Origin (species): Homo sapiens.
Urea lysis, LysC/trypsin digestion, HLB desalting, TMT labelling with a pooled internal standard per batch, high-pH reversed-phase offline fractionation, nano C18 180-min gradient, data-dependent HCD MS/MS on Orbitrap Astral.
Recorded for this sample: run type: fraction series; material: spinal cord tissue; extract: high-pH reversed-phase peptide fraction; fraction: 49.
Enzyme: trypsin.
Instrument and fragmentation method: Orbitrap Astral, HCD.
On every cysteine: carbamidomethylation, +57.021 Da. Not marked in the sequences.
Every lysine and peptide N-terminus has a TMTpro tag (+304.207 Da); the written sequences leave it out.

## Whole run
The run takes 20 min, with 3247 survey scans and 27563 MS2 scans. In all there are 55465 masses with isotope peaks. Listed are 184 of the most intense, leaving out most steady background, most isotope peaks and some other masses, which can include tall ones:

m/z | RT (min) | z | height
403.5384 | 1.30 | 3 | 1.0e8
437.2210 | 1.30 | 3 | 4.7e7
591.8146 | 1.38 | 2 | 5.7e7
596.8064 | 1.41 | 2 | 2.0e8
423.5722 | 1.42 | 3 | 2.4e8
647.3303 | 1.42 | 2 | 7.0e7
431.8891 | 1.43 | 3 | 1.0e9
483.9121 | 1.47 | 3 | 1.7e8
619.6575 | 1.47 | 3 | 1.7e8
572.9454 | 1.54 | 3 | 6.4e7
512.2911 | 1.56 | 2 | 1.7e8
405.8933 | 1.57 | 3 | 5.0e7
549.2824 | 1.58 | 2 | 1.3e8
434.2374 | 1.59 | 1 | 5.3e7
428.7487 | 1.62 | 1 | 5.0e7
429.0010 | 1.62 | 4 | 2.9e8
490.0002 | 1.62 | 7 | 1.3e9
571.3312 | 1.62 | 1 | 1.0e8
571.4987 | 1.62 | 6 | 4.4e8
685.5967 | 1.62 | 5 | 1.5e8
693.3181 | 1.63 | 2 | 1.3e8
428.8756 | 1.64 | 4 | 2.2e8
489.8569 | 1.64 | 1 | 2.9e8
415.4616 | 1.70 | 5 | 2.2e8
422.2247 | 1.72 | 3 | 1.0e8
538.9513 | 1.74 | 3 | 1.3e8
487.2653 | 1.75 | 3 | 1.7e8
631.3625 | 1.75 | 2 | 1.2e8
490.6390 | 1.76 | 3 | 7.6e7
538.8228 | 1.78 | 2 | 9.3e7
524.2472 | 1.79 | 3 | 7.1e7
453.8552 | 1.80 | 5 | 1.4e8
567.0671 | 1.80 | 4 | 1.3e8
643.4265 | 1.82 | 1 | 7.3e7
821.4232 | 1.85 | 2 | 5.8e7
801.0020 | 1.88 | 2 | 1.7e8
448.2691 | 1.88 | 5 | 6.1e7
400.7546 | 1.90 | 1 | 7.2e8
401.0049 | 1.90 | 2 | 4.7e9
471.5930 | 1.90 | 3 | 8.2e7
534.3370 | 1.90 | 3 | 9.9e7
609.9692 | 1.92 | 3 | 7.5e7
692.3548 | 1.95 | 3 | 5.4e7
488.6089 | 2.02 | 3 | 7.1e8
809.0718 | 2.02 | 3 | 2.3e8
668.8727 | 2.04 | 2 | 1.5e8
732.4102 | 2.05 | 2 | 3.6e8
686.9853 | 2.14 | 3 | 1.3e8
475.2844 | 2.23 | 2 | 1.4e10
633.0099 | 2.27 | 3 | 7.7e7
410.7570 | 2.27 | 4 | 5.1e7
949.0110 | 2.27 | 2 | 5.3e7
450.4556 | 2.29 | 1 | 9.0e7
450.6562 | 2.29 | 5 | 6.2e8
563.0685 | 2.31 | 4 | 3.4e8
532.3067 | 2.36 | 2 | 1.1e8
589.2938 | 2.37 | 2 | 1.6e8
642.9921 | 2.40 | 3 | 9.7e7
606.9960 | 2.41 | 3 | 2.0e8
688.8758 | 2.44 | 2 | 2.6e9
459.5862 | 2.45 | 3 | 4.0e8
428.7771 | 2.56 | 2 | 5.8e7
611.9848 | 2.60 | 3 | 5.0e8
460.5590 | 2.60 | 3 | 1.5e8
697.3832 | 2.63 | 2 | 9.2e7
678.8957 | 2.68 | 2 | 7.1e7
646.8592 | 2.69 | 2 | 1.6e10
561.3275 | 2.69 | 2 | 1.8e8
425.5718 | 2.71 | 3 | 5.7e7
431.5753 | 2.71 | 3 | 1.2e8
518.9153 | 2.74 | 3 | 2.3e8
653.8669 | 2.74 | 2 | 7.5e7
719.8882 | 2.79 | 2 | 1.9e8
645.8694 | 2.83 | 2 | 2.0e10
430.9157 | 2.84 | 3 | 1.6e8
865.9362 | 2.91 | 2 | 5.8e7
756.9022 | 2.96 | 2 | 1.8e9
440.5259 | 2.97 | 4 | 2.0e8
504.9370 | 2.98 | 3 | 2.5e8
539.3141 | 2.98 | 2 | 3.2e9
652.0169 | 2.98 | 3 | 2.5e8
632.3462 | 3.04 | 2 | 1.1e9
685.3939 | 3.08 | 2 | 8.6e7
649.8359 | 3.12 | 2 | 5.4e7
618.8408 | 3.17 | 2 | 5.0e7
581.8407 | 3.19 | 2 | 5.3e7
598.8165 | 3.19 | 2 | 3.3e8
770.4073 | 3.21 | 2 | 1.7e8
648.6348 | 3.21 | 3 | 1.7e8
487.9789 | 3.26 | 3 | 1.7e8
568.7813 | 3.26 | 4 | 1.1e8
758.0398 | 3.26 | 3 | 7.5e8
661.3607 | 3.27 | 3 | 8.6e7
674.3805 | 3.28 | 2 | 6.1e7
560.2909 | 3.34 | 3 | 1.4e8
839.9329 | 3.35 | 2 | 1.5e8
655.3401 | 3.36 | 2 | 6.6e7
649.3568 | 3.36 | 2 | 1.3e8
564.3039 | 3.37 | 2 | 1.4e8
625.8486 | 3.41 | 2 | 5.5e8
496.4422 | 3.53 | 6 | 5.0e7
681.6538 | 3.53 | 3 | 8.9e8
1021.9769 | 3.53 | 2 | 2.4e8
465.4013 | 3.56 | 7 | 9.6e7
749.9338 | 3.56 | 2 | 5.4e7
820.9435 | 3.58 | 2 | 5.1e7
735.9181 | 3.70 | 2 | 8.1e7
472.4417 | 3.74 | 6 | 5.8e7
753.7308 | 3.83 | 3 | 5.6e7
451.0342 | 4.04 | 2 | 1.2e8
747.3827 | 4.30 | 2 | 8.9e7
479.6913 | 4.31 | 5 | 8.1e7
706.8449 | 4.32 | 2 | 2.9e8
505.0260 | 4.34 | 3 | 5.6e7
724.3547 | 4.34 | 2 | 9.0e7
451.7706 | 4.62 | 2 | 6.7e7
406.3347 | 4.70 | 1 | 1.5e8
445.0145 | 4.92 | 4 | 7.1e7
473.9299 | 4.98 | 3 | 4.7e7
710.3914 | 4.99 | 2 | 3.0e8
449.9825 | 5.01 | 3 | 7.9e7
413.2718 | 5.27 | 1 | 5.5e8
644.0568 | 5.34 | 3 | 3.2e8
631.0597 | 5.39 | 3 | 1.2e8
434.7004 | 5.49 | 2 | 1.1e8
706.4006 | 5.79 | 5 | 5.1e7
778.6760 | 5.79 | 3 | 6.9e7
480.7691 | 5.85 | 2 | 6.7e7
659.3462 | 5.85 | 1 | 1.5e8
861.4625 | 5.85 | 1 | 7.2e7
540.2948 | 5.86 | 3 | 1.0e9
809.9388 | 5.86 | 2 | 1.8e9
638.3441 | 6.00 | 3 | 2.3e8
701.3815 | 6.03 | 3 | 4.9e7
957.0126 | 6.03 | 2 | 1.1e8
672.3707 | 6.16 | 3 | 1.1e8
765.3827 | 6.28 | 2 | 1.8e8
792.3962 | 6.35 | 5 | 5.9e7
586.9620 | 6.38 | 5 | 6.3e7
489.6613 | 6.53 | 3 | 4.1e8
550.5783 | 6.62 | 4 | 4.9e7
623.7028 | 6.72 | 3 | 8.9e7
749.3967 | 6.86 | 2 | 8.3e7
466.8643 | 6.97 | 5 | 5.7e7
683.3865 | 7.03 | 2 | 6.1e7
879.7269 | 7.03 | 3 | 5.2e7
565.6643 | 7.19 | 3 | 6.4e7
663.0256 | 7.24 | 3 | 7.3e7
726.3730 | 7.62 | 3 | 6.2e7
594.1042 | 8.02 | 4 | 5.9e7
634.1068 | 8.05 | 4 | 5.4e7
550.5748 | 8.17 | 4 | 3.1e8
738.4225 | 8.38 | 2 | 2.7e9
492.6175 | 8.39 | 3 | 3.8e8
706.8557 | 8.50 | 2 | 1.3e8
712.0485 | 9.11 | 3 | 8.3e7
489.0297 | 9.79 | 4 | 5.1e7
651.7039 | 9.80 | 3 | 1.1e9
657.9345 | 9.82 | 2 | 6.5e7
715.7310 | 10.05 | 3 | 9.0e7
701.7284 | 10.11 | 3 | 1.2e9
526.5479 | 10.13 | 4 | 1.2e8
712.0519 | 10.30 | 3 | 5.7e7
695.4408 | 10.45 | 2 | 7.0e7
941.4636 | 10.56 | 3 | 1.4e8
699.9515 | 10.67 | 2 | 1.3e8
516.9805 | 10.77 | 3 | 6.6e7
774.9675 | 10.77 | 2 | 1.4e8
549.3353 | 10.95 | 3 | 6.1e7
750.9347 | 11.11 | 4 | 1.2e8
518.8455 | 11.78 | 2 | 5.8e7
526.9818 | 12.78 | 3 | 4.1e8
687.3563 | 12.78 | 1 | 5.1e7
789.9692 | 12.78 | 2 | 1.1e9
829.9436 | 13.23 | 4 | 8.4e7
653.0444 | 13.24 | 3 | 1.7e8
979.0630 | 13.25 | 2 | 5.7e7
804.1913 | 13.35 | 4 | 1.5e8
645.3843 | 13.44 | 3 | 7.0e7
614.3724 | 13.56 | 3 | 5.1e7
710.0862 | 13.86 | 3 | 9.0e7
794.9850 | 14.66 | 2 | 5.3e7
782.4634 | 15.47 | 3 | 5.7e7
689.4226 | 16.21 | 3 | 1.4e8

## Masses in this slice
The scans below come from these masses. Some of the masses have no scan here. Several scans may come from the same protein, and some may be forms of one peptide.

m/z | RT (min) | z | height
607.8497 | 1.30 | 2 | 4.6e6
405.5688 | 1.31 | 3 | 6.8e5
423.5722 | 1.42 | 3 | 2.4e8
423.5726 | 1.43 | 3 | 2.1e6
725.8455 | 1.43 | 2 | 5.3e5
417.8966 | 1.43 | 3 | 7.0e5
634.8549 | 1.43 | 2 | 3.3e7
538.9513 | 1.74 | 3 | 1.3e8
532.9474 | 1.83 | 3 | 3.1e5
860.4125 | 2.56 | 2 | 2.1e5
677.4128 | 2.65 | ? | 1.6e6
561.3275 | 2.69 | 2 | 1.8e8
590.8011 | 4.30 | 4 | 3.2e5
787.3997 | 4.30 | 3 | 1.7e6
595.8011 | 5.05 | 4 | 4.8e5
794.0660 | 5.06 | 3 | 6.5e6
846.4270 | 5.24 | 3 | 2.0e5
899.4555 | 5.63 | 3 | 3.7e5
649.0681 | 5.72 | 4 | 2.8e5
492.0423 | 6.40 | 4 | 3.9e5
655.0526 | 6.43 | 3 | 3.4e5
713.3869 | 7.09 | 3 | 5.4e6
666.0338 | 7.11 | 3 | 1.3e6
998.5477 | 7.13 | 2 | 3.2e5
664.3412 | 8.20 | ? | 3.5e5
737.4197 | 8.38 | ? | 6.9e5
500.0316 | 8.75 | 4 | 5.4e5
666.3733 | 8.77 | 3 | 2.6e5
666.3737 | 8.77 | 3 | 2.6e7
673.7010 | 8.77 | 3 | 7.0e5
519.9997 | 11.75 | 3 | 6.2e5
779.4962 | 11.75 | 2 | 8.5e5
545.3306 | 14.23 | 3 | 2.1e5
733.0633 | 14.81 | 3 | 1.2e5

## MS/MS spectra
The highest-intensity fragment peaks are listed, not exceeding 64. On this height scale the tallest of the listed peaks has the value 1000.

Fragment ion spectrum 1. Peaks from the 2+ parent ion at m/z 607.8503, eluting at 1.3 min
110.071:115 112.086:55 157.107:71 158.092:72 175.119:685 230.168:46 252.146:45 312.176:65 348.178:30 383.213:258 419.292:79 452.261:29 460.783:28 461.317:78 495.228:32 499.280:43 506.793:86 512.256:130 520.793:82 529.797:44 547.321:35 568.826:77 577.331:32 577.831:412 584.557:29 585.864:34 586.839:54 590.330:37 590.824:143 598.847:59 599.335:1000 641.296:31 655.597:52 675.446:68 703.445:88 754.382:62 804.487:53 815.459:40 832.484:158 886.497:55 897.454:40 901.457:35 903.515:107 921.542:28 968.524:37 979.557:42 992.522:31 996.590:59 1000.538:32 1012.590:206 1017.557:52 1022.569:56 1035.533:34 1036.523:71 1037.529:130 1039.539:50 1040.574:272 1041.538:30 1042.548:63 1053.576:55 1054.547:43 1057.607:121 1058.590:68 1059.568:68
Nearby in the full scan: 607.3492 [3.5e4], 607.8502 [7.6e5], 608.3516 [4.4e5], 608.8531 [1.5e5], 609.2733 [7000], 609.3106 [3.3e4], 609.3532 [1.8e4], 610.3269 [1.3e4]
Rank 1: RLEEAHR
Estimated confidence: 99%
From: Spectrin beta chain, non-erythrocytic 1 (SPTBN1, Q01082)
Interpreted peaks: 599.335 [prec-NH3++], 175.119 [y1+], 1040.574 [b6+], 383.213 [y3+], 832.484 [b4+], 512.256 [y4+], 110.071 [immonium H], 903.515 [b5+], 703.445 [b3+], 520.793 [b6++], 461.317 [b1+], 158.092 [y1-NH3+], 157.107 [y1-H2O+], 675.446 [a3+], 312.176 [y2+], 754.382 [y6+], 598.847 [prec-H2O++], 1022.569 [b6-H2O+], 112.086 [immonium R-NH3], 886.497 [b5-NH3+], 804.487 [a4+], 815.459 [b4-NH3+], 495.228 [y4-NH3+], 641.296 [y5+], 452.261 [b5++]

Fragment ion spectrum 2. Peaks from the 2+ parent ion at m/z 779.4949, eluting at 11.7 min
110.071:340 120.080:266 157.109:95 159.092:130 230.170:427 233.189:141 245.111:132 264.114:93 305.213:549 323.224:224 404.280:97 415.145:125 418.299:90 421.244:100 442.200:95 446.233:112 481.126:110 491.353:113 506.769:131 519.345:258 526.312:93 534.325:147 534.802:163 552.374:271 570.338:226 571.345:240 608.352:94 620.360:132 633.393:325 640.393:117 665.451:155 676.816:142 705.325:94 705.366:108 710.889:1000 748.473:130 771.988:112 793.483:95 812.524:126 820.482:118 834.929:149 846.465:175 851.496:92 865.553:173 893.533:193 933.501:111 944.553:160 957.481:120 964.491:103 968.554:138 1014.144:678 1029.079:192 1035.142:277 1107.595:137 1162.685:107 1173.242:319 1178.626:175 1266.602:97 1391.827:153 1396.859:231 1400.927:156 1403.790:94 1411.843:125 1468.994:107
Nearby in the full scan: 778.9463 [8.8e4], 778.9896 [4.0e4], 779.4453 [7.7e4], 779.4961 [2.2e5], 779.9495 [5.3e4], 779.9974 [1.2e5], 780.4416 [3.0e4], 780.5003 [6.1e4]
Rank 1: TLNIFLTK
Estimated confidence: 90%
From: Serine/threonine-protein kinase Nek9 (NEK9, Q8TD19)
Interpreted peaks: 305.213 [tag ion], 633.393 [b3+], 552.374 [y2+], 120.080 [immonium F], 519.345 [b2+], 893.533 [b5+], 865.553 [a5+], 665.451 [y3+], 812.524 [y4+], 491.353 [a2+]

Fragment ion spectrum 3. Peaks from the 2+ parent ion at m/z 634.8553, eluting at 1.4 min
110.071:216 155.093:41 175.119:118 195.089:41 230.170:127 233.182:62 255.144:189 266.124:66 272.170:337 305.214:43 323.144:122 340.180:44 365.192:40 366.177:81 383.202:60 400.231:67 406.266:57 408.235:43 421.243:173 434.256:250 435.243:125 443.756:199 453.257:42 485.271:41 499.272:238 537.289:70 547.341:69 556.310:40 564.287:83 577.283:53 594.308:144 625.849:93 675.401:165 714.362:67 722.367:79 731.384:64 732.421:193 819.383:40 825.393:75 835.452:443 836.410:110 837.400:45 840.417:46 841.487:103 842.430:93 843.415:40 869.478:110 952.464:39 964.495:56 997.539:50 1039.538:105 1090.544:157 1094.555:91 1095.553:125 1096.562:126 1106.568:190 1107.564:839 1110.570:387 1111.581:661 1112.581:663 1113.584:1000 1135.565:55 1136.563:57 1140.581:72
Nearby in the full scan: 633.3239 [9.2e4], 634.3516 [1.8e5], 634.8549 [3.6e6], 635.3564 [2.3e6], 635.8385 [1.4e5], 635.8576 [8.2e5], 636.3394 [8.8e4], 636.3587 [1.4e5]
Rank 1: EIQGHQPR
Estimated confidence: 99%
From: Spectrin beta chain, non-erythrocytic 1 (SPTBN1, Q01082)
Interpreted peaks: 835.452 [y7+], 272.170 [y2+], 434.256 [b1+], 499.272 [b6++], 110.071 [immonium H], 732.421 [b4+], 255.144 [y2-NH3+], 675.401 [b3+], 594.308 [y5+], 435.243 [b5++], 323.144 [internal-QGH], 175.119 [y1+], 869.478 [b5+], 841.487 [a5+], 625.849 [prec-H2O++], 722.367 [y6+], 537.289 [y4+], 547.341 [b2+], 400.231 [y3+], 383.202 [y3-NH3+], 406.266 [a1+], 577.283 [y5-NH3+], 997.539 [b6+], 305.214 [tag ion]

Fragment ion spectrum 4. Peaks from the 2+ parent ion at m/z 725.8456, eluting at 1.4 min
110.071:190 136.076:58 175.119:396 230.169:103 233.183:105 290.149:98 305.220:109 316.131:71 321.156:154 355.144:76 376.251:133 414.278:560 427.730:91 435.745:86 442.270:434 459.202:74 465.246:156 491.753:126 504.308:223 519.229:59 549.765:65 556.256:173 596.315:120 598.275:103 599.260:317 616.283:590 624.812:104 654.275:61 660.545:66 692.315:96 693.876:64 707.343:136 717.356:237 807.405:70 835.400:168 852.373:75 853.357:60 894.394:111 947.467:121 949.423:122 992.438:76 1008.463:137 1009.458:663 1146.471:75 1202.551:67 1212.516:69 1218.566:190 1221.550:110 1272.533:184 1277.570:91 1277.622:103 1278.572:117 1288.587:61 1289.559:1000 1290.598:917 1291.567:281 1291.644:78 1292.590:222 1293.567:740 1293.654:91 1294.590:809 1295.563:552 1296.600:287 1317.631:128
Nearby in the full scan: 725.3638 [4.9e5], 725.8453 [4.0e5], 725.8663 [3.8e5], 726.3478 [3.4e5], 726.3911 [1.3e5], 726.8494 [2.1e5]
Rank 1: CNQQPPCSR
Estimated confidence: 75%
From: Zinc finger CCCH-type antiviral protein 1 (ZC3HAV1, Q7Z2W4), if the peptide is right
Interpreted peaks: 616.283 [y5+], 175.119 [y1+], 599.260 [y5-NH3+], 835.400 [b4+], 465.246 [b1+], 707.343 [b3+], 598.275 [y5-H2O+], 807.405 [a4+], 519.229 [y4+]

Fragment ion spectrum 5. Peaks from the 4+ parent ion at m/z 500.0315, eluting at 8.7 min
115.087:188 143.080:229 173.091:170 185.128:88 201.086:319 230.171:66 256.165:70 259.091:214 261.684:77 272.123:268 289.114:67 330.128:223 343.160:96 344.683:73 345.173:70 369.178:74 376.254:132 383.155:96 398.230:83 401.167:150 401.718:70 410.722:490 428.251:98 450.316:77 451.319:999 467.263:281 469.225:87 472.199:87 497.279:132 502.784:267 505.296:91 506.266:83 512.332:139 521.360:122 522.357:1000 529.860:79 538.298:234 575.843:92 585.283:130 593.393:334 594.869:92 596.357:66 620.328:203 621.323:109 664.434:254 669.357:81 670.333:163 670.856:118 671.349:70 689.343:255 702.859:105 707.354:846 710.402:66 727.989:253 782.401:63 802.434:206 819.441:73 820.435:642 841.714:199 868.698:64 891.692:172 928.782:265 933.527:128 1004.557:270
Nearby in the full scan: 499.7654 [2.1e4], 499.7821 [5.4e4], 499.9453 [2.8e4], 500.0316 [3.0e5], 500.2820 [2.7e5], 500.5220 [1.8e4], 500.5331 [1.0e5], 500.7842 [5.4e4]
Rank 1: AEDSLLAAEEAAAK
Estimated confidence: 99%
From: Isoform 6 of Tropomyosin alpha-1 chain (TPM1, P09493-6)
Interpreted peaks: 522.357 [y2+], 451.319 [y1+], 707.354 [b4+], 820.435 [b5+], 593.393 [y3+], 201.086 [internal-AE], 1004.557 [b7+], 272.123 [internal-AAE], 689.343 [b4-H2O+], 664.434 [y4+], 143.080 [internal-AA], 330.128 [internal-AEE], 259.091 [internal-EE], 802.434 [b5-H2O+], 620.328 [b3+], 115.087 [internal-AA-CO], 173.091 [internal-AE-CO], 401.167 [internal-AAEE], 376.254 [b1+], 497.279 [y7++], 933.527 [b6+], 343.160 [internal-EAAA], 505.296 [b2+], 185.128 [internal-LA], 261.684 [y2++], 256.165 [internal-LAA]

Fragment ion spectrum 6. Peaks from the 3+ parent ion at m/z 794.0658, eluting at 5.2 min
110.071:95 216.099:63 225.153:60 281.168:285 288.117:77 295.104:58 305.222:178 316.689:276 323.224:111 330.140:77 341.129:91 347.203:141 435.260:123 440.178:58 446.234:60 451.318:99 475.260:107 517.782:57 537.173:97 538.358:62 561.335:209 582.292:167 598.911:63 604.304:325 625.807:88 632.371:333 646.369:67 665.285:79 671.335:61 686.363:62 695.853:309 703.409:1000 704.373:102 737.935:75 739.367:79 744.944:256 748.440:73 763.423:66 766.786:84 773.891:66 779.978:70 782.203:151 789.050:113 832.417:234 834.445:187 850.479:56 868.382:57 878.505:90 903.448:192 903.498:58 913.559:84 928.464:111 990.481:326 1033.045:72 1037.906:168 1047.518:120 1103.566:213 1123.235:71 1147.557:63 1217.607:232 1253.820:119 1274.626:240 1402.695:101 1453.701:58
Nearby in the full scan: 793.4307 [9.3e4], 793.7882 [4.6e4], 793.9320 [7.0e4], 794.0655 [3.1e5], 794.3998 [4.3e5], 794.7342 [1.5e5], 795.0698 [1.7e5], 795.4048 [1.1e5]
Rank 1: QQAAMGSQGNLSAEVEQATR
Estimated confidence: 99%
From: V-type proton ATPase subunit G 2 (ATP6V1G2, O95670)
Interpreted peaks: 703.409 [b4+], 632.371 [b3+], 990.481 [y9+], 604.304 [y5+], 1274.626 [y12+], 832.417 [y7+], 1217.607 [y11+], 1103.566 [y10+], 561.335 [b2+], 903.448 [y8+], 834.445 [b5+], 347.203 [y3+], 475.260 [y4+], 1402.695 [y13+], 288.117 [internal-SAE], 330.140 [internal-GSQG], 773.891 [y15++], 216.099 [internal-SQ]

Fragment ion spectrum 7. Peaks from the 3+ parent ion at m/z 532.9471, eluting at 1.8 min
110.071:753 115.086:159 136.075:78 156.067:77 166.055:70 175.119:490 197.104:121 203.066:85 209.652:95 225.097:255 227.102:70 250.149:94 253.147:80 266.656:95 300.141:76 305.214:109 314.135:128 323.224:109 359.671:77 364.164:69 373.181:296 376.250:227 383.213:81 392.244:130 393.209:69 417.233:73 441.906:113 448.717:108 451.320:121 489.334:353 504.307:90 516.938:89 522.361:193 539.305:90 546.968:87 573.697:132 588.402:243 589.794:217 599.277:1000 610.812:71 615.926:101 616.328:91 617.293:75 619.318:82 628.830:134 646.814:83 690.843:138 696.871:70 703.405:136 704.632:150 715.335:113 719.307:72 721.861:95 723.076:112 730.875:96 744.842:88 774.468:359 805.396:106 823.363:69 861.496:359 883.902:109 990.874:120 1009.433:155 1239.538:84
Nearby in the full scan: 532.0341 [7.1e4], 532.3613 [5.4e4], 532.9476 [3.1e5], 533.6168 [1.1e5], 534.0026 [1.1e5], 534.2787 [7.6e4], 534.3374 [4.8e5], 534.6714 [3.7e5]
Rank 1: ALVADSHPES[-18.0106]ER
Estimated confidence: 65%
Next best: ALVADSHPESE[-18.0106]R, probability 25%
The peaks do not settle the modification site.
From: Spectrin beta chain, non-erythrocytic 1 (SPTBN1, Q01082)
Interpreted peaks for the first candidate: 599.277 [y5+], 110.071 [immonium H], 175.119 [y1+], 774.468 [b5+], 861.496 [b6+], 489.334 [b2+], 373.181 [y3+], 225.097 [internal-SH], 588.402 [b3+], 376.250 [b1+], 1009.433 [y9+], 197.104 [internal-SH-CO], 305.214 [tag ion], 539.305 [b8-H2O++], 203.066 [internal-DS], 359.671 [y6-H2O++], 300.141 [y5++], 719.307 [y6-NH3+], 227.102 [internal-PE], 823.363 [y7+]

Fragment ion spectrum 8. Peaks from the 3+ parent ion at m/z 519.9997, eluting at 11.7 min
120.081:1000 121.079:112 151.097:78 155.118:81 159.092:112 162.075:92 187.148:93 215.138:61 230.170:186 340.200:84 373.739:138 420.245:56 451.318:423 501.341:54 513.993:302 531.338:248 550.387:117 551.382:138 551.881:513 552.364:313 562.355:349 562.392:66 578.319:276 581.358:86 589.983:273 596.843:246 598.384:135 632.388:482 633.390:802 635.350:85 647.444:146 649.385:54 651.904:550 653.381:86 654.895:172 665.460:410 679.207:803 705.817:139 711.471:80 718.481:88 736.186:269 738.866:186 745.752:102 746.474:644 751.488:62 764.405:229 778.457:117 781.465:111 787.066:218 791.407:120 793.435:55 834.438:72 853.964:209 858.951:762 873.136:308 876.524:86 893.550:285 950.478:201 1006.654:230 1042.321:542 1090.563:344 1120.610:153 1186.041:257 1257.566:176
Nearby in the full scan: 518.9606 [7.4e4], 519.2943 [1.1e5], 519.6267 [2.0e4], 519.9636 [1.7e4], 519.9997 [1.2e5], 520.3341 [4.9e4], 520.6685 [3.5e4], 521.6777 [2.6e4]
Same neutral mass as scan 2, at another charge and at about the same time. Recurring here: that scan's b3+, b5+, y2+ and y3+.
Rank 1: TLNIFLTK
Estimated confidence: 99%
From: Serine/threonine-protein kinase Nek9 (NEK9, Q8TD19)
Interpreted peaks: 120.081 [immonium F], 633.390 [b3+], 746.474 [b4+], 451.318 [y1+], 665.460 [y3+], 552.364 [y2+], 513.993 [prec-H2O+++], 893.550 [b5+], 647.444 [y3-H2O+], 718.481 [a4+], 876.524 [b5-NH3+], 501.341 [b2-H2O+]

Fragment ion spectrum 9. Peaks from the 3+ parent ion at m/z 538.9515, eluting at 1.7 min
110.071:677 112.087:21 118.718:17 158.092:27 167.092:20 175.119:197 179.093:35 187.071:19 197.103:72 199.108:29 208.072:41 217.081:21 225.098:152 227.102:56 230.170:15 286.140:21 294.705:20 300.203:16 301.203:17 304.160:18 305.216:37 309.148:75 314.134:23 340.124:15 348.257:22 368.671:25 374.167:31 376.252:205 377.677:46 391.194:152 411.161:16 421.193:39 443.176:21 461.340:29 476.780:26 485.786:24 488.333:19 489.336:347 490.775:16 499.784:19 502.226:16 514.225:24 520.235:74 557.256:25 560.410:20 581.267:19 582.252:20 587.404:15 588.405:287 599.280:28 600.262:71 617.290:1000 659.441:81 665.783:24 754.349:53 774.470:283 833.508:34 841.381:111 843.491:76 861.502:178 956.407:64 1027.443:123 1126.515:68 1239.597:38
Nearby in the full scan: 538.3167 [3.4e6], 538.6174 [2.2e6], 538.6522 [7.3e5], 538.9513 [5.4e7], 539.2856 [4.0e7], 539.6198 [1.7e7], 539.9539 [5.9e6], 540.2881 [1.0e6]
Rank 1: ALVADSHPESER
Estimated confidence: 99%
From: Spectrin beta chain, non-erythrocytic 1 (SPTBN1, Q01082)
Interpreted peaks: 617.290 [y5+], 110.071 [immonium H], 489.336 [b2+], 588.405 [b3+], 774.470 [b5+], 376.252 [b1+], 175.119 [y1+], 861.502 [b6+], 225.098 [internal-SH], 391.194 [y3+], 1027.443 [y9+], 841.381 [y7+], 659.441 [b4+], 843.491 [b6-H2O+], 309.148 [y5++], 520.235 [y4+], 197.103 [internal-SH-CO], 600.262 [y5-NH3+], 1126.515 [y10+], 956.407 [y8+], 227.102 [internal-PE], 754.349 [y6+], 377.677 [y6++], 421.193 [y7++], 1239.597 [y11+], 305.216 [tag ion], 833.508 [a6+], 374.167 [y3-NH3+], 461.340 [a2+], 199.108 [internal-PE-CO], 599.280 [y5-H2O+], 158.092 [y1-NH3+], 368.671 [y6-H2O++], 514.225 [y9++], 314.134 [internal-PES], 348.257 [a1+], 443.176 [internal-PESE], 112.087 [immonium R-NH3], 217.081 [internal-ES], 286.140 [internal-VAD], 560.410 [a3+], 187.071 [internal-AD], 499.784 [b7++], 304.160 [y2+], 502.226 [y4-H2O+], 411.161 [internal-ADSH], 490.775 [b7-H2O++], 340.124 [internal-DSH]

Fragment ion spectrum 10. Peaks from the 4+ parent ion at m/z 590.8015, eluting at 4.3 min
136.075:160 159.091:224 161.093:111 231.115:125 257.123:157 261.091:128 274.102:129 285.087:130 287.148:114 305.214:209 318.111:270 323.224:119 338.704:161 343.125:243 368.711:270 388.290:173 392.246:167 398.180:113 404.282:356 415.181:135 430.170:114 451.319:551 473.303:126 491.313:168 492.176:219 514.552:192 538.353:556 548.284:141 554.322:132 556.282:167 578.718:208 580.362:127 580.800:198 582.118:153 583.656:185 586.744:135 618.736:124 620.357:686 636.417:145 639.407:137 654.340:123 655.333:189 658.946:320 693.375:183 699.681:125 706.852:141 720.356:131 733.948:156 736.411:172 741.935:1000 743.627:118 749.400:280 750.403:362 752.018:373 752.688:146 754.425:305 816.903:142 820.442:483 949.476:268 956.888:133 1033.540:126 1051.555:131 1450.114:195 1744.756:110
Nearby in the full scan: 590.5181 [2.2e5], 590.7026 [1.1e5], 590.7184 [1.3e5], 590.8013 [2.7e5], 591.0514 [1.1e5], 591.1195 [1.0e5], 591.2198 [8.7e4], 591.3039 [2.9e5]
Rank 1: VSEEAESQQQWDTSK
Estimated confidence: 99%
From: Spectrin beta chain, non-erythrocytic 1 (SPTBN1, Q01082)
Interpreted peaks: 620.357 [b3+], 538.353 [y2+], 451.319 [y1+], 820.442 [b5+], 404.282 [b1+], 754.425 [y4+], 749.400 [b4+], 368.711 [y4-H2O++], 949.476 [b6+], 159.091 [immonium W], 305.214 [tag ion], 736.411 [y4-H2O+], 491.313 [b2+], 639.407 [y3+], 473.303 [b2-H2O+], 430.170 [internal-QWD]

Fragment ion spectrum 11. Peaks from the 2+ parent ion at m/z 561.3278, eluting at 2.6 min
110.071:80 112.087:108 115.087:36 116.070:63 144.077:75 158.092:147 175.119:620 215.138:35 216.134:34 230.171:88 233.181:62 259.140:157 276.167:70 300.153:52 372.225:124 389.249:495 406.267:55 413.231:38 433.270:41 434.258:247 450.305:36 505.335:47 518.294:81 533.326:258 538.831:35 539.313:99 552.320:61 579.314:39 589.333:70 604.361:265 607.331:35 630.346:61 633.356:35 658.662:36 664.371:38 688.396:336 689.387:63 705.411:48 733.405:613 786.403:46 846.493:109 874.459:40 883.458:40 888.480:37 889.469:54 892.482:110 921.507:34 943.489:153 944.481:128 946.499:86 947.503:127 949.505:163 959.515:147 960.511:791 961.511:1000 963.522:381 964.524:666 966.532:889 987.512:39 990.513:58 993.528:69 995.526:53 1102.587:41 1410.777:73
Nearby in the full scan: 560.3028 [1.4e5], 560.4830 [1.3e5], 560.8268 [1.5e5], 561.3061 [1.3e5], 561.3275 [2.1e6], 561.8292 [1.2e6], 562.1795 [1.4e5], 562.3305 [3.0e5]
Rank 1: EVAELTR
Estimated confidence: 99%
From: Spectrin beta chain, non-erythrocytic 1 (SPTBN1, Q01082)
Interpreted peaks: 175.119 [y1+], 733.405 [b4+], 389.249 [y3+], 688.396 [y6+], 604.361 [b3+], 533.326 [b2+], 434.258 [b1+], 259.140 [y2-NH3+], 158.092 [y1-NH3+], 372.225 [y3-NH3+], 846.493 [b5+], 112.087 [immonium R-NH3], 518.294 [y4+], 589.333 [y5+], 276.167 [y2+], 552.320 [prec-H2O++], 406.267 [a1+], 300.153 [internal-VAE], 705.411 [a4+], 505.335 [a2+]

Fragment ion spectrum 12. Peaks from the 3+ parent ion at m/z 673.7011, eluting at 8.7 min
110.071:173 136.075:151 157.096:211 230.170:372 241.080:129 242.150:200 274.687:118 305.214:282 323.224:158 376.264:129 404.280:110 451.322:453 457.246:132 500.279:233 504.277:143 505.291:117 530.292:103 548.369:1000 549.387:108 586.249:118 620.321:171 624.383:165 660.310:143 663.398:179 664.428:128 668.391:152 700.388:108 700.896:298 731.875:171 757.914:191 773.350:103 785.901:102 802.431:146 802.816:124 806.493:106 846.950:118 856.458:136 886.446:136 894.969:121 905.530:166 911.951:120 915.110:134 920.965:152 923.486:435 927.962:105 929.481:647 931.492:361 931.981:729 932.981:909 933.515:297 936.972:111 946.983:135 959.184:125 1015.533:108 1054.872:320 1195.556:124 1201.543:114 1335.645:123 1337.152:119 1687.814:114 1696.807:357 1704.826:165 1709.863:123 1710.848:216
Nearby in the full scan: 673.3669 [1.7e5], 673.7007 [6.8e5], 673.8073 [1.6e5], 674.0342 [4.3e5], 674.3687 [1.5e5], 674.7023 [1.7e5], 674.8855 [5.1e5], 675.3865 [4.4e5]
Rank 1: AEDSLLAAEEAAAK, carrying a sodium ion in place of a proton (+21.982 Da) at an undetermined site
Estimated confidence: 40%
From: Isoform 6 of Tropomyosin alpha-1 chain (TPM1, P09493-6), if the peptide is right
Interpreted peaks: 451.322 [y1+], 933.515 [b6+], 305.214 [tag ion], 757.914 [y12++], 620.321 [b3+], 905.530 [a6+], 802.431 [b5-H2O+], 664.428 [y4+], 505.291 [b2+], 1015.533 [y7+], 700.388 [y11++]

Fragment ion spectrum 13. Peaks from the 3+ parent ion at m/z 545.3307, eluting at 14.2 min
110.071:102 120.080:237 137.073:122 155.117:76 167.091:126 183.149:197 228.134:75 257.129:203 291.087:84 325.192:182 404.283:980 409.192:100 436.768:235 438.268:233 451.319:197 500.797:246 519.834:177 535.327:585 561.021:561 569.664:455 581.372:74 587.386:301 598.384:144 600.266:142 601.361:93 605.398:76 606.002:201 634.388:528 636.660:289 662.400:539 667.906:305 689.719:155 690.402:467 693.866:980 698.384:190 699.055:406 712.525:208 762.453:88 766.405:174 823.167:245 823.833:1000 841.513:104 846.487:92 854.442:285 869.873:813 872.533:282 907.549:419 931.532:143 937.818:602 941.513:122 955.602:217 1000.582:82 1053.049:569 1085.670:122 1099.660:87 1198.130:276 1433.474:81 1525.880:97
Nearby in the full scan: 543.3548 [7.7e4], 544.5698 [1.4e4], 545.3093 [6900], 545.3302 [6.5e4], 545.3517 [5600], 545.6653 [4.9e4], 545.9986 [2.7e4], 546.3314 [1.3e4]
Rank 1: VMVQPINLIFR
Estimated confidence: 99%
From: Small nuclear ribonucleoprotein E (SNRPE, P62304)
Interpreted peaks: 404.283 [b1+], 535.327 [b2+], 662.400 [y5+], 634.388 [b3+], 872.533 [y7+], 500.797 [y8++], 120.080 [immonium F], 436.768 [y7++], 438.268 [internal-VQPI], 762.453 [b4+], 1099.660 [y9+], 1000.582 [y8+]

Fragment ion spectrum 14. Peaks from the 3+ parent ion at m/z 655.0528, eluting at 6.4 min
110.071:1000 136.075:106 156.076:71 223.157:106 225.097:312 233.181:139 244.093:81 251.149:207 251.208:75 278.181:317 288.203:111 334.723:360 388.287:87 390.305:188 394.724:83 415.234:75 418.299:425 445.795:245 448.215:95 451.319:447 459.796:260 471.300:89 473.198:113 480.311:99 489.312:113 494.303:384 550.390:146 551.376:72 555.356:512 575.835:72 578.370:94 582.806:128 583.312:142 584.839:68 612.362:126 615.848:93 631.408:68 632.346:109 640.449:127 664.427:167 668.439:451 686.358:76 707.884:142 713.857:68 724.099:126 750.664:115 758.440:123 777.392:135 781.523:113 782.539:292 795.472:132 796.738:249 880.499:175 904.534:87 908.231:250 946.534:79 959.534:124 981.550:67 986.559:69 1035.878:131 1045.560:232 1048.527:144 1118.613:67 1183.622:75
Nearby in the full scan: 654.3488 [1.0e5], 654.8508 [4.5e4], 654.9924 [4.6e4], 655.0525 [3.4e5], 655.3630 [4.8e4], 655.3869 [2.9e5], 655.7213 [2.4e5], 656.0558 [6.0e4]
Rank 1: LHLLHSYMNVK
Estimated confidence: 99%
From: OTU domain-containing protein 7B (OTUD7B, Q6GQQ9)
Interpreted peaks: 110.071 [immonium H], 555.356 [b2+], 668.439 [b3+], 451.319 [y1+], 418.299 [b1+], 494.303 [b6-H2O++], 334.723 [b3++], 278.181 [b2++], 225.097 [internal-HS], 459.796 [b5++], 1045.560 [y6+], 251.149 [internal-HL], 390.305 [a1+], 664.427 [y3+], 550.390 [y2+], 583.312 [y7-H2O++ isotope], 795.472 [y4+], 582.806 [y7-H2O++], 640.449 [a3+], 781.523 [b4+], 136.075 [immonium Y], 223.157 [internal-HL-CO], 575.835 [b7-H2O++], 584.839 [b7++]

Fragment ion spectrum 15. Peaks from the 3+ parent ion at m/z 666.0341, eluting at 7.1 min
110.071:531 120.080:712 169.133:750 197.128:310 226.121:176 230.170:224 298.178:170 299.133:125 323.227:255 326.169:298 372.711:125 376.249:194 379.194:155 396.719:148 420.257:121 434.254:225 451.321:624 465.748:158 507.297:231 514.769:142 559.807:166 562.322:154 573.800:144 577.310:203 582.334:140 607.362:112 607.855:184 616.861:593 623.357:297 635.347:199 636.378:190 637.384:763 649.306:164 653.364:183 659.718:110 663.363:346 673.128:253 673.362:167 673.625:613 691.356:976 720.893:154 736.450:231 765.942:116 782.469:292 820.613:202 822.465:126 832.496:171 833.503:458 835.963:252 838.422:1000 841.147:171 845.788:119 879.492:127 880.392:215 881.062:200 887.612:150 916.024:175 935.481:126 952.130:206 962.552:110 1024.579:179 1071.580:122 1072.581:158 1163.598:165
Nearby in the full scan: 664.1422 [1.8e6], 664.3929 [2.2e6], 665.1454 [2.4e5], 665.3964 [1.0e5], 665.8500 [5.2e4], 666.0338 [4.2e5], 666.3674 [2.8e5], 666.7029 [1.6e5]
Rank 1: EQEFPVEPVGEK
Estimated confidence: 99%
From: Rho-associated protein kinase 2 (ROCK2, O75116)
Interpreted peaks: 838.422 [b4+], 691.356 [b3+], 637.384 [y3+], 120.080 [immonium F], 451.321 [y1+], 833.503 [y5+], 663.363 [a3+], 326.169 [internal-PVE], 736.450 [y4+], 434.254 [b1+], 653.364 [y9++], 1163.598 [b7+], 562.322 [b2+], 935.481 [b5+], 962.552 [y6+]

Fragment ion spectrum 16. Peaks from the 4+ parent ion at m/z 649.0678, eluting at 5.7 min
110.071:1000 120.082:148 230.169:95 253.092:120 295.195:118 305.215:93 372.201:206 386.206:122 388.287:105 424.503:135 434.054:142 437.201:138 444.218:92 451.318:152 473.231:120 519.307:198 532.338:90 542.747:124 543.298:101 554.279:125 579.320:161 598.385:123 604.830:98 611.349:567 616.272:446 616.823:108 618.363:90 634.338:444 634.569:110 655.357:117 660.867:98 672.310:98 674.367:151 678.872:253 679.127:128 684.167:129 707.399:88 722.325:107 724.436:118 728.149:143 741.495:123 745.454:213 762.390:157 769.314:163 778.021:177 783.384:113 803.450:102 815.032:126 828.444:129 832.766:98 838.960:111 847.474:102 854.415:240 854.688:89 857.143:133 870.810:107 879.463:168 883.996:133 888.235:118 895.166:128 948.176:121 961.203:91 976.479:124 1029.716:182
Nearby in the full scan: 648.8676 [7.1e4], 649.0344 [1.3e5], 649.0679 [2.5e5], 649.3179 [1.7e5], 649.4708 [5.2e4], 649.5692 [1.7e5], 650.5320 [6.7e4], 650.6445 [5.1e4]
Rank 1: VDDHDSEEICLDHLCK
Estimated confidence: 99%
From: Zinc finger CCCH-type antiviral protein 1 (ZC3HAV1, Q7Z2W4)
Interpreted peaks: 110.071 [immonium H], 611.349 [y2+], 616.272 [b8++], 634.338 [b3+], 854.415 [y11++], 519.307 [b2+], 451.318 [y1+], 542.747 [b7-H2O++], 386.206 [b4++], 724.436 [y3+], 305.215 [tag ion], 707.399 [y3-NH3+]

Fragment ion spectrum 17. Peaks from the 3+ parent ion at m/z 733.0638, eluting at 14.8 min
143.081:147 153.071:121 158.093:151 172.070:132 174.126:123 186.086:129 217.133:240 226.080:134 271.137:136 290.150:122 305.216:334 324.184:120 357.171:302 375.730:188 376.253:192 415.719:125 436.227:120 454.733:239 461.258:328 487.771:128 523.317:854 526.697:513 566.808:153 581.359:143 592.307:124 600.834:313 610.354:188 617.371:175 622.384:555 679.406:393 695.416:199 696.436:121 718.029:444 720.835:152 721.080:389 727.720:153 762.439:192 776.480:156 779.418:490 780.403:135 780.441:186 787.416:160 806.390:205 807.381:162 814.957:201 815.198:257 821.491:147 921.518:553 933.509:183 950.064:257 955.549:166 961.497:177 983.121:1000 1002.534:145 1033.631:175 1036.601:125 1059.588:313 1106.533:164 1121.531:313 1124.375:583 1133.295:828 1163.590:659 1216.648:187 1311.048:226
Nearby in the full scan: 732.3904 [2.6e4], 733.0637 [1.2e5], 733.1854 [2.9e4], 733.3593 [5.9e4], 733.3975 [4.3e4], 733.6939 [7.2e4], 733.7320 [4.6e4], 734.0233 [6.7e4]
Rank 1: AFVGNQLPFIGFTYYR
Estimated confidence: 90%
From: Rho-associated protein kinase 2 (ROCK2, O75116)
Interpreted peaks: 523.317 [b2+], 1163.590 [y9+], 622.384 [b3+], 921.518 [b6+], 679.406 [b4+], 305.216 [tag ion], 806.390 [y6+], 376.253 [b1+], 158.093 [y1-NH3+]

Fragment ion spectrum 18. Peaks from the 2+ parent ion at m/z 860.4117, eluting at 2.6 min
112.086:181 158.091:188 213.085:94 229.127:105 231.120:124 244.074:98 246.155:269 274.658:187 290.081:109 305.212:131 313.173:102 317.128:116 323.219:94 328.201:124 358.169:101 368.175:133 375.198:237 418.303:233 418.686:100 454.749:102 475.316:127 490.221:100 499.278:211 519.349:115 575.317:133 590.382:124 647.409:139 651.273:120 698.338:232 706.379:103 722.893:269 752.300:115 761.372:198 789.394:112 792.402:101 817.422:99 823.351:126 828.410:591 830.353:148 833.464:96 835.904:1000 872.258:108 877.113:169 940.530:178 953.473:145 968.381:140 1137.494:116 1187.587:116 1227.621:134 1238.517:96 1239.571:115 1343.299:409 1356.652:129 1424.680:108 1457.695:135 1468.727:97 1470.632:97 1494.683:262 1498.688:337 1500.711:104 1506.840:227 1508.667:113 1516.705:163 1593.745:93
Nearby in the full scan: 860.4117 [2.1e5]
Rank 1: LTAQDM[+15.9949]SYDEAR
Estimated confidence: 90%
From: Spectrin beta chain, non-erythrocytic 1 (SPTBN1, Q01082)
Interpreted peaks: 828.410 [prec-CH4SO++], 246.155 [y2+], 375.198 [y3+], 418.303 [b1+], 158.091 [y1-NH3+], 112.086 [immonium R-NH3], 305.212 [tag ion], 823.351 [y7-CH4SO+], 590.382 [b3+], 519.349 [b2+], 229.127 [y2-NH3+], 358.169 [y3-NH3+], 490.221 [y4+], 833.464 [b5+]

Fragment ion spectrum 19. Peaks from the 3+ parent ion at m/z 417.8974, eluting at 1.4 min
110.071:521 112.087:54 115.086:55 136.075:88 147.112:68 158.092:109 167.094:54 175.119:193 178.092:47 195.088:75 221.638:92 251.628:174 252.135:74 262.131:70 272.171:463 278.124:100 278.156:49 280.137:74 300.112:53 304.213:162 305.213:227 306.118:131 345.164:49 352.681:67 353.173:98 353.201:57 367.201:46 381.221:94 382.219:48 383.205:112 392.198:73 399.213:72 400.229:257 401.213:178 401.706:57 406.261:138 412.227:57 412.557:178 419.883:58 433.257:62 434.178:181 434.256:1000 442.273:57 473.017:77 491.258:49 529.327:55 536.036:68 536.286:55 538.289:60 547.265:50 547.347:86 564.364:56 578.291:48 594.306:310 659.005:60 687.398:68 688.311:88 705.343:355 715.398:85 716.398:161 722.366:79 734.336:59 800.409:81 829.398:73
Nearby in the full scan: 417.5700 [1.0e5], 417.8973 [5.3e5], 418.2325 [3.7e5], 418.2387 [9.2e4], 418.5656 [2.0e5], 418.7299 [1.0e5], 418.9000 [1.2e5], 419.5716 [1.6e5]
Against scan 3, this peptide measures about 17.03 Da lighter. Recurring here: that scan's b1+, b2+, y1+, y2+, y3+ and y5+. Moved by the same mass: that scan's b4+ to 715.398, y6+ to 705.343.
Rank 1: EIQ[-17.0265]GHQPR
Estimated confidence: 75%
From: Spectrin beta chain, non-erythrocytic 1 (SPTBN1, Q01082), if the peptide is right
Interpreted peaks: 434.256 [b1+], 110.071 [immonium H], 272.171 [y2+], 705.343 [y6+], 594.306 [y5+], 400.229 [y3+], 305.213 [tag ion], 175.119 [y1+], 434.178 [internal-Q[-17.0265]GHQ], 406.261 [a1+], 306.118 [internal-Q[-17.0265]GH], 383.205 [y3-NH3+], 158.092 [y1-NH3+], 353.173 [y6++], 688.311 [y6-NH3+], 547.347 [b2+], 715.398 [b4+], 195.088 [internal-GH], 687.398 [a4+], 412.227 [prec-NH3+++], 529.327 [b2-H2O+], 112.087 [immonium R-NH3], 167.094 [internal-GH-CO], 382.219 [y3-H2O+]

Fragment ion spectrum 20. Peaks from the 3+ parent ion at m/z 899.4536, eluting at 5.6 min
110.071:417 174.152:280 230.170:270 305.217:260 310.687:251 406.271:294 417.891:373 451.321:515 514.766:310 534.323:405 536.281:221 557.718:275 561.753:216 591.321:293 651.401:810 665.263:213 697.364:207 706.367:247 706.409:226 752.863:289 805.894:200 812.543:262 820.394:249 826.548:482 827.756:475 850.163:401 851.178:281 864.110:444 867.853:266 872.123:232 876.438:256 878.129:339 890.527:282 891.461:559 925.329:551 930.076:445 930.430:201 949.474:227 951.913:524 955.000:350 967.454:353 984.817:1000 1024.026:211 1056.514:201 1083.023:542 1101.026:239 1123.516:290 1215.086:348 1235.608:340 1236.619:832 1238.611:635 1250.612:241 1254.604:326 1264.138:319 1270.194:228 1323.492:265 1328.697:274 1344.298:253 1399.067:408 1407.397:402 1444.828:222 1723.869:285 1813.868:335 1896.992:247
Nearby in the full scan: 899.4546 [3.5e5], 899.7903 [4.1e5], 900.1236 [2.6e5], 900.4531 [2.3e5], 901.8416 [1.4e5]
Rank 1: TQTAIASEDM[+15.9949]PNTLTEAEK with a sodium ion in place of a proton (+21.982 Da); the site is not settled
Estimated confidence: 40%
From: Spectrin beta chain, non-erythrocytic 1 (SPTBN1, Q01082), if the peptide is right
Interpreted peaks: 651.401 [y3+], 451.321 [y1+], 534.323 [b2+], 878.129 [prec-CH4SO+++], 1813.868 [y14-CH4SO+], 890.527 [b6+], 1328.697 [y9+], 305.217 [tag ion], 706.409 [b4+], 930.430 [y14-H2O++]

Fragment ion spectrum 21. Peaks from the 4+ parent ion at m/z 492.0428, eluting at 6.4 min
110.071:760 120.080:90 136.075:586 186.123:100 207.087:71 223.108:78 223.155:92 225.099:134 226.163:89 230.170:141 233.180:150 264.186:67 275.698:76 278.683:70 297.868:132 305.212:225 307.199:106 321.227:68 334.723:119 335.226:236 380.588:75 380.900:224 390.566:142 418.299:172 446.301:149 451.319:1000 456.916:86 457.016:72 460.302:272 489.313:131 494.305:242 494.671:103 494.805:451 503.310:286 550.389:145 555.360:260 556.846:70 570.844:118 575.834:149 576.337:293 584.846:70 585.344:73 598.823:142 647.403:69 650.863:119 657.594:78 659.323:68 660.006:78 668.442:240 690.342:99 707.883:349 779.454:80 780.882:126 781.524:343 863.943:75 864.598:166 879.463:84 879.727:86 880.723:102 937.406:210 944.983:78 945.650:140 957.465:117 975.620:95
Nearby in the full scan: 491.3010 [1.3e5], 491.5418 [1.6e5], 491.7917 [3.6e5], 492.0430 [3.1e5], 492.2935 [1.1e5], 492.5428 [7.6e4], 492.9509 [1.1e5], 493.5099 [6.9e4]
Rank 1: LHLLHSYMNVK as its M+2 isotope
Estimated confidence: 99%
From: OTU domain-containing protein 7B (OTUD7B, Q6GQQ9)
Interpreted peaks: 451.319 [y1+], 110.071 [immonium H], 136.075 [immonium Y], 494.805 [b6-H2O++ isotope], 781.524 [b4+], 576.337 [b7-H2O++ isotope], 503.310 [b6++], 555.360 [b2+], 494.305 [b6-H2O++], 668.442 [b3+], 335.226 [b3++ isotope], 305.212 [tag ion], 418.299 [b1+], 575.834 [b7-H2O++], 550.389 [y2+], 225.099 [internal-HS], 334.723 [b3++], 226.163 [y1++], 275.698 [y2++], 585.344 [b7++ isotope], 207.087 [internal-HS-H2O], 584.846 [b7++], 647.403 [y3-NH3+]

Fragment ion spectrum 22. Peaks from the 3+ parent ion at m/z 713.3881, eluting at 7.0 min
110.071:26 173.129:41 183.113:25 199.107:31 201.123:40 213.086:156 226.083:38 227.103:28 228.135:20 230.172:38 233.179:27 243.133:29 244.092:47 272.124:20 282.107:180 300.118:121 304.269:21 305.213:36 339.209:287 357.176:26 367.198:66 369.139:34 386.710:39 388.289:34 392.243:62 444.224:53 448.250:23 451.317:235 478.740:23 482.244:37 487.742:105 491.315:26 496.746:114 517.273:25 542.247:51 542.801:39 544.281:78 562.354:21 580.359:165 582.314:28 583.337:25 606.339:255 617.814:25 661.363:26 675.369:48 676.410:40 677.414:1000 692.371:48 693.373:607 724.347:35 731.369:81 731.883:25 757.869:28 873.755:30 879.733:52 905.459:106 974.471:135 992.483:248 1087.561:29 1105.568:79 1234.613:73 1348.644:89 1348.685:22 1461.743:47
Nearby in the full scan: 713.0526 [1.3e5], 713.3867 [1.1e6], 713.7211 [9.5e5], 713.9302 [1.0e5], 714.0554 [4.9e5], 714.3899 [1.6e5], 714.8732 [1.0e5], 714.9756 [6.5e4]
Rank 1: EQWLNNMQIPEK
Estimated confidence: 30%
From: Spectrin beta chain, non-erythrocytic 1 (SPTBN1, Q01082), if the peptide is right
Interpreted peaks: 677.414 [y3+], 339.209 [y3++], 451.317 [y1+], 580.359 [y2+], 1348.644 [b8+], 731.369 [b3-NH3+], 1461.743 [b9+], 305.213 [tag ion], 582.314 [y7++], 562.354 [y2-H2O+]

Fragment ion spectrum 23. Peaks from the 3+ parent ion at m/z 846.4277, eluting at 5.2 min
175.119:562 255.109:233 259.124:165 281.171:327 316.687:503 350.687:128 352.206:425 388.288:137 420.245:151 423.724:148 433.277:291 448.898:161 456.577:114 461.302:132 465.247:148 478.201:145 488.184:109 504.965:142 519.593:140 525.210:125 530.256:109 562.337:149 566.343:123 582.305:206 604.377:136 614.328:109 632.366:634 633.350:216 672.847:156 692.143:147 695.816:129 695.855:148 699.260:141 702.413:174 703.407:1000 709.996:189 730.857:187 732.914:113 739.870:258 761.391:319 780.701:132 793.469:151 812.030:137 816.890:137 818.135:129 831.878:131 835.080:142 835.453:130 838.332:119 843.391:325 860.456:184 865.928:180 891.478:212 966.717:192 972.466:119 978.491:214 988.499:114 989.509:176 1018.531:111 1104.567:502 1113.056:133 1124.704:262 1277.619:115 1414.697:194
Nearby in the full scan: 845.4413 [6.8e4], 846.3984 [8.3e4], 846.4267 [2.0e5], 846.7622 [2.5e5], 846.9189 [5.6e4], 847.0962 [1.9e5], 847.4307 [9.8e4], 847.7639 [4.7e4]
Relative to scan 6, the neutral mass is about 157.09 Da heavier. Recurring here: that scan's b3+ and b4+. Moved by the same mass: scan 6's y5+ to 761.391 (y6+ here), y7+ to 989.509 (y8+ here).
Rank 1: QQAAMGSQGNLSAEVEQATR[+0.9840]R
Estimated confidence: 85%
Next best: QQAAMGSQGNLSAEVEQ[+0.9840]ATRR, probability 10%
The peaks do not settle the modification site.
From: V-type proton ATPase subunit G 2 (ATP6V1G2, O95670)
Interpreted peaks for the first candidate: 703.407 [b4+], 632.366 [b3+], 175.119 [y1+], 761.391 [y6+], 433.277 [b1+], 978.491 [b7+], 891.478 [b6+], 1414.697 [y13-NH3+], 860.456 [y7+], 989.509 [y8+], 604.377 [a3+], 972.466 [y8-NH3+], 1277.619 [b10+], 614.328 [y5-H2O+]

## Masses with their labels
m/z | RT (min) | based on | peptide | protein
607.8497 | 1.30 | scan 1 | RLEEAHR | SPTBN1
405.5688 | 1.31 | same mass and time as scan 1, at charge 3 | RLEEAHR | SPTBN1
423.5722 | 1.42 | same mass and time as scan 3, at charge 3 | EIQGHQPR | SPTBN1
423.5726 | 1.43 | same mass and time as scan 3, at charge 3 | EIQGHQPR | SPTBN1
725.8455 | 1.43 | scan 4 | CNQQPPCSR (uncertain) | ZC3HAV1, if the peptide is right
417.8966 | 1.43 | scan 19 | EIQ[-17.0265]GHQPR (uncertain) | SPTBN1, if the peptide is right
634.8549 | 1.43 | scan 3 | EIQGHQPR | SPTBN1
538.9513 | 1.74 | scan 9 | ALVADSHPESER | SPTBN1
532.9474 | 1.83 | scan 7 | ALVADSHPES[-18.0106]ER (site uncertain) | SPTBN1
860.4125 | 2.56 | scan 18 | LTAQDM[+15.9949]SYDEAR | SPTBN1
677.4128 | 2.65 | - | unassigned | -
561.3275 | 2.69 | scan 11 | EVAELTR | SPTBN1
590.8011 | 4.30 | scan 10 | VSEEAESQQQWDTSK | SPTBN1
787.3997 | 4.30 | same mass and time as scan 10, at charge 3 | VSEEAESQQQWDTSK | SPTBN1
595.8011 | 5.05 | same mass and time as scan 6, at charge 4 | QQAAMGSQGNLSAEVEQATR | ATP6V1G2
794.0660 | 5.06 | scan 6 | QQAAMGSQGNLSAEVEQATR | ATP6V1G2
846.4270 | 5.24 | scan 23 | QQAAMGSQGNLSAEVEQATR[+0.9840]R (site uncertain) | ATP6V1G2
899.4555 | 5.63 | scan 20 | TQTAIASEDM[+15.9949]PNTLTEAEK plus a sodium ion in place of a proton (+21.982 Da), site not determined (only a guess) | SPTBN1, if the peptide is right
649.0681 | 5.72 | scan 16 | VDDHDSEEICLDHLCK | ZC3HAV1
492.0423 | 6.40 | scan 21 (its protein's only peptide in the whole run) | LHLLHSYMNVK as its M+2 isotope | OTUD7B (rests on one peptide)
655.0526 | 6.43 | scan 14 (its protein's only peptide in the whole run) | LHLLHSYMNVK | OTUD7B (rests on one peptide)
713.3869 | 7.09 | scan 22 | EQWLNNMQIPEK (only a guess) | SPTBN1, if the peptide is right
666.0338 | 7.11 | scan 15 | EQEFPVEPVGEK | ROCK2
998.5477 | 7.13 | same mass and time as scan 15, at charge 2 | EQEFPVEPVGEK | ROCK2
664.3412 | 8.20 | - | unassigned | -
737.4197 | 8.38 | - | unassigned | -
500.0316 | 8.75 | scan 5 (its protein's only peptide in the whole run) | AEDSLLAAEEAAAK | TPM1 (rests on one peptide)
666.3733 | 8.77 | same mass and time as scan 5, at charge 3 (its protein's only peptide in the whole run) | AEDSLLAAEEAAAK | TPM1 (rests on one peptide)
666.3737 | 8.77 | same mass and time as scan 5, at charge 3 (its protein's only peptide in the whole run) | AEDSLLAAEEAAAK | TPM1 (rests on one peptide)
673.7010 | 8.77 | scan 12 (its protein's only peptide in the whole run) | AEDSLLAAEEAAAK with a sodium ion in place of a proton (+21.982 Da) (unlocalised) (only a guess) | TPM1, if the peptide is right (rests on one peptide)
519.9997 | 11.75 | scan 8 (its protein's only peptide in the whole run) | TLNIFLTK | NEK9 (rests on one peptide)
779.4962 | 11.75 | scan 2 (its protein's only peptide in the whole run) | TLNIFLTK | NEK9 (rests on one peptide)
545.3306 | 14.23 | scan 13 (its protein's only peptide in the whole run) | VMVQPINLIFR | SNRPE (rests on one peptide)
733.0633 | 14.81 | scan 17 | AFVGNQLPFIGFTYYR | ROCK2

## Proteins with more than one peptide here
- Scans 1, 3, 7, 9, 10, 11 and 18: 6 peptides of Spectrin beta chain, non-erythrocytic 1 (SPTBN1, Q01082). These scans cover residues 833-839, 1296-1307, 1533-1540, 1587-1593, 1657-1668 and 2109-2123 of its 2364 residues. Scans 19, 20 and 22 may belong here too.
- Scans 6 and 23: 2 peptides of V-type proton ATPase subunit G 2 (ATP6V1G2, O95670). These scans cover residues 59-79 of its 118 residues.
- Scans 15 and 17: 2 peptides of Rho-associated protein kinase 2 (ROCK2, O75116). These scans cover residues 402-417 and 1241-1252 of its 1388 residues.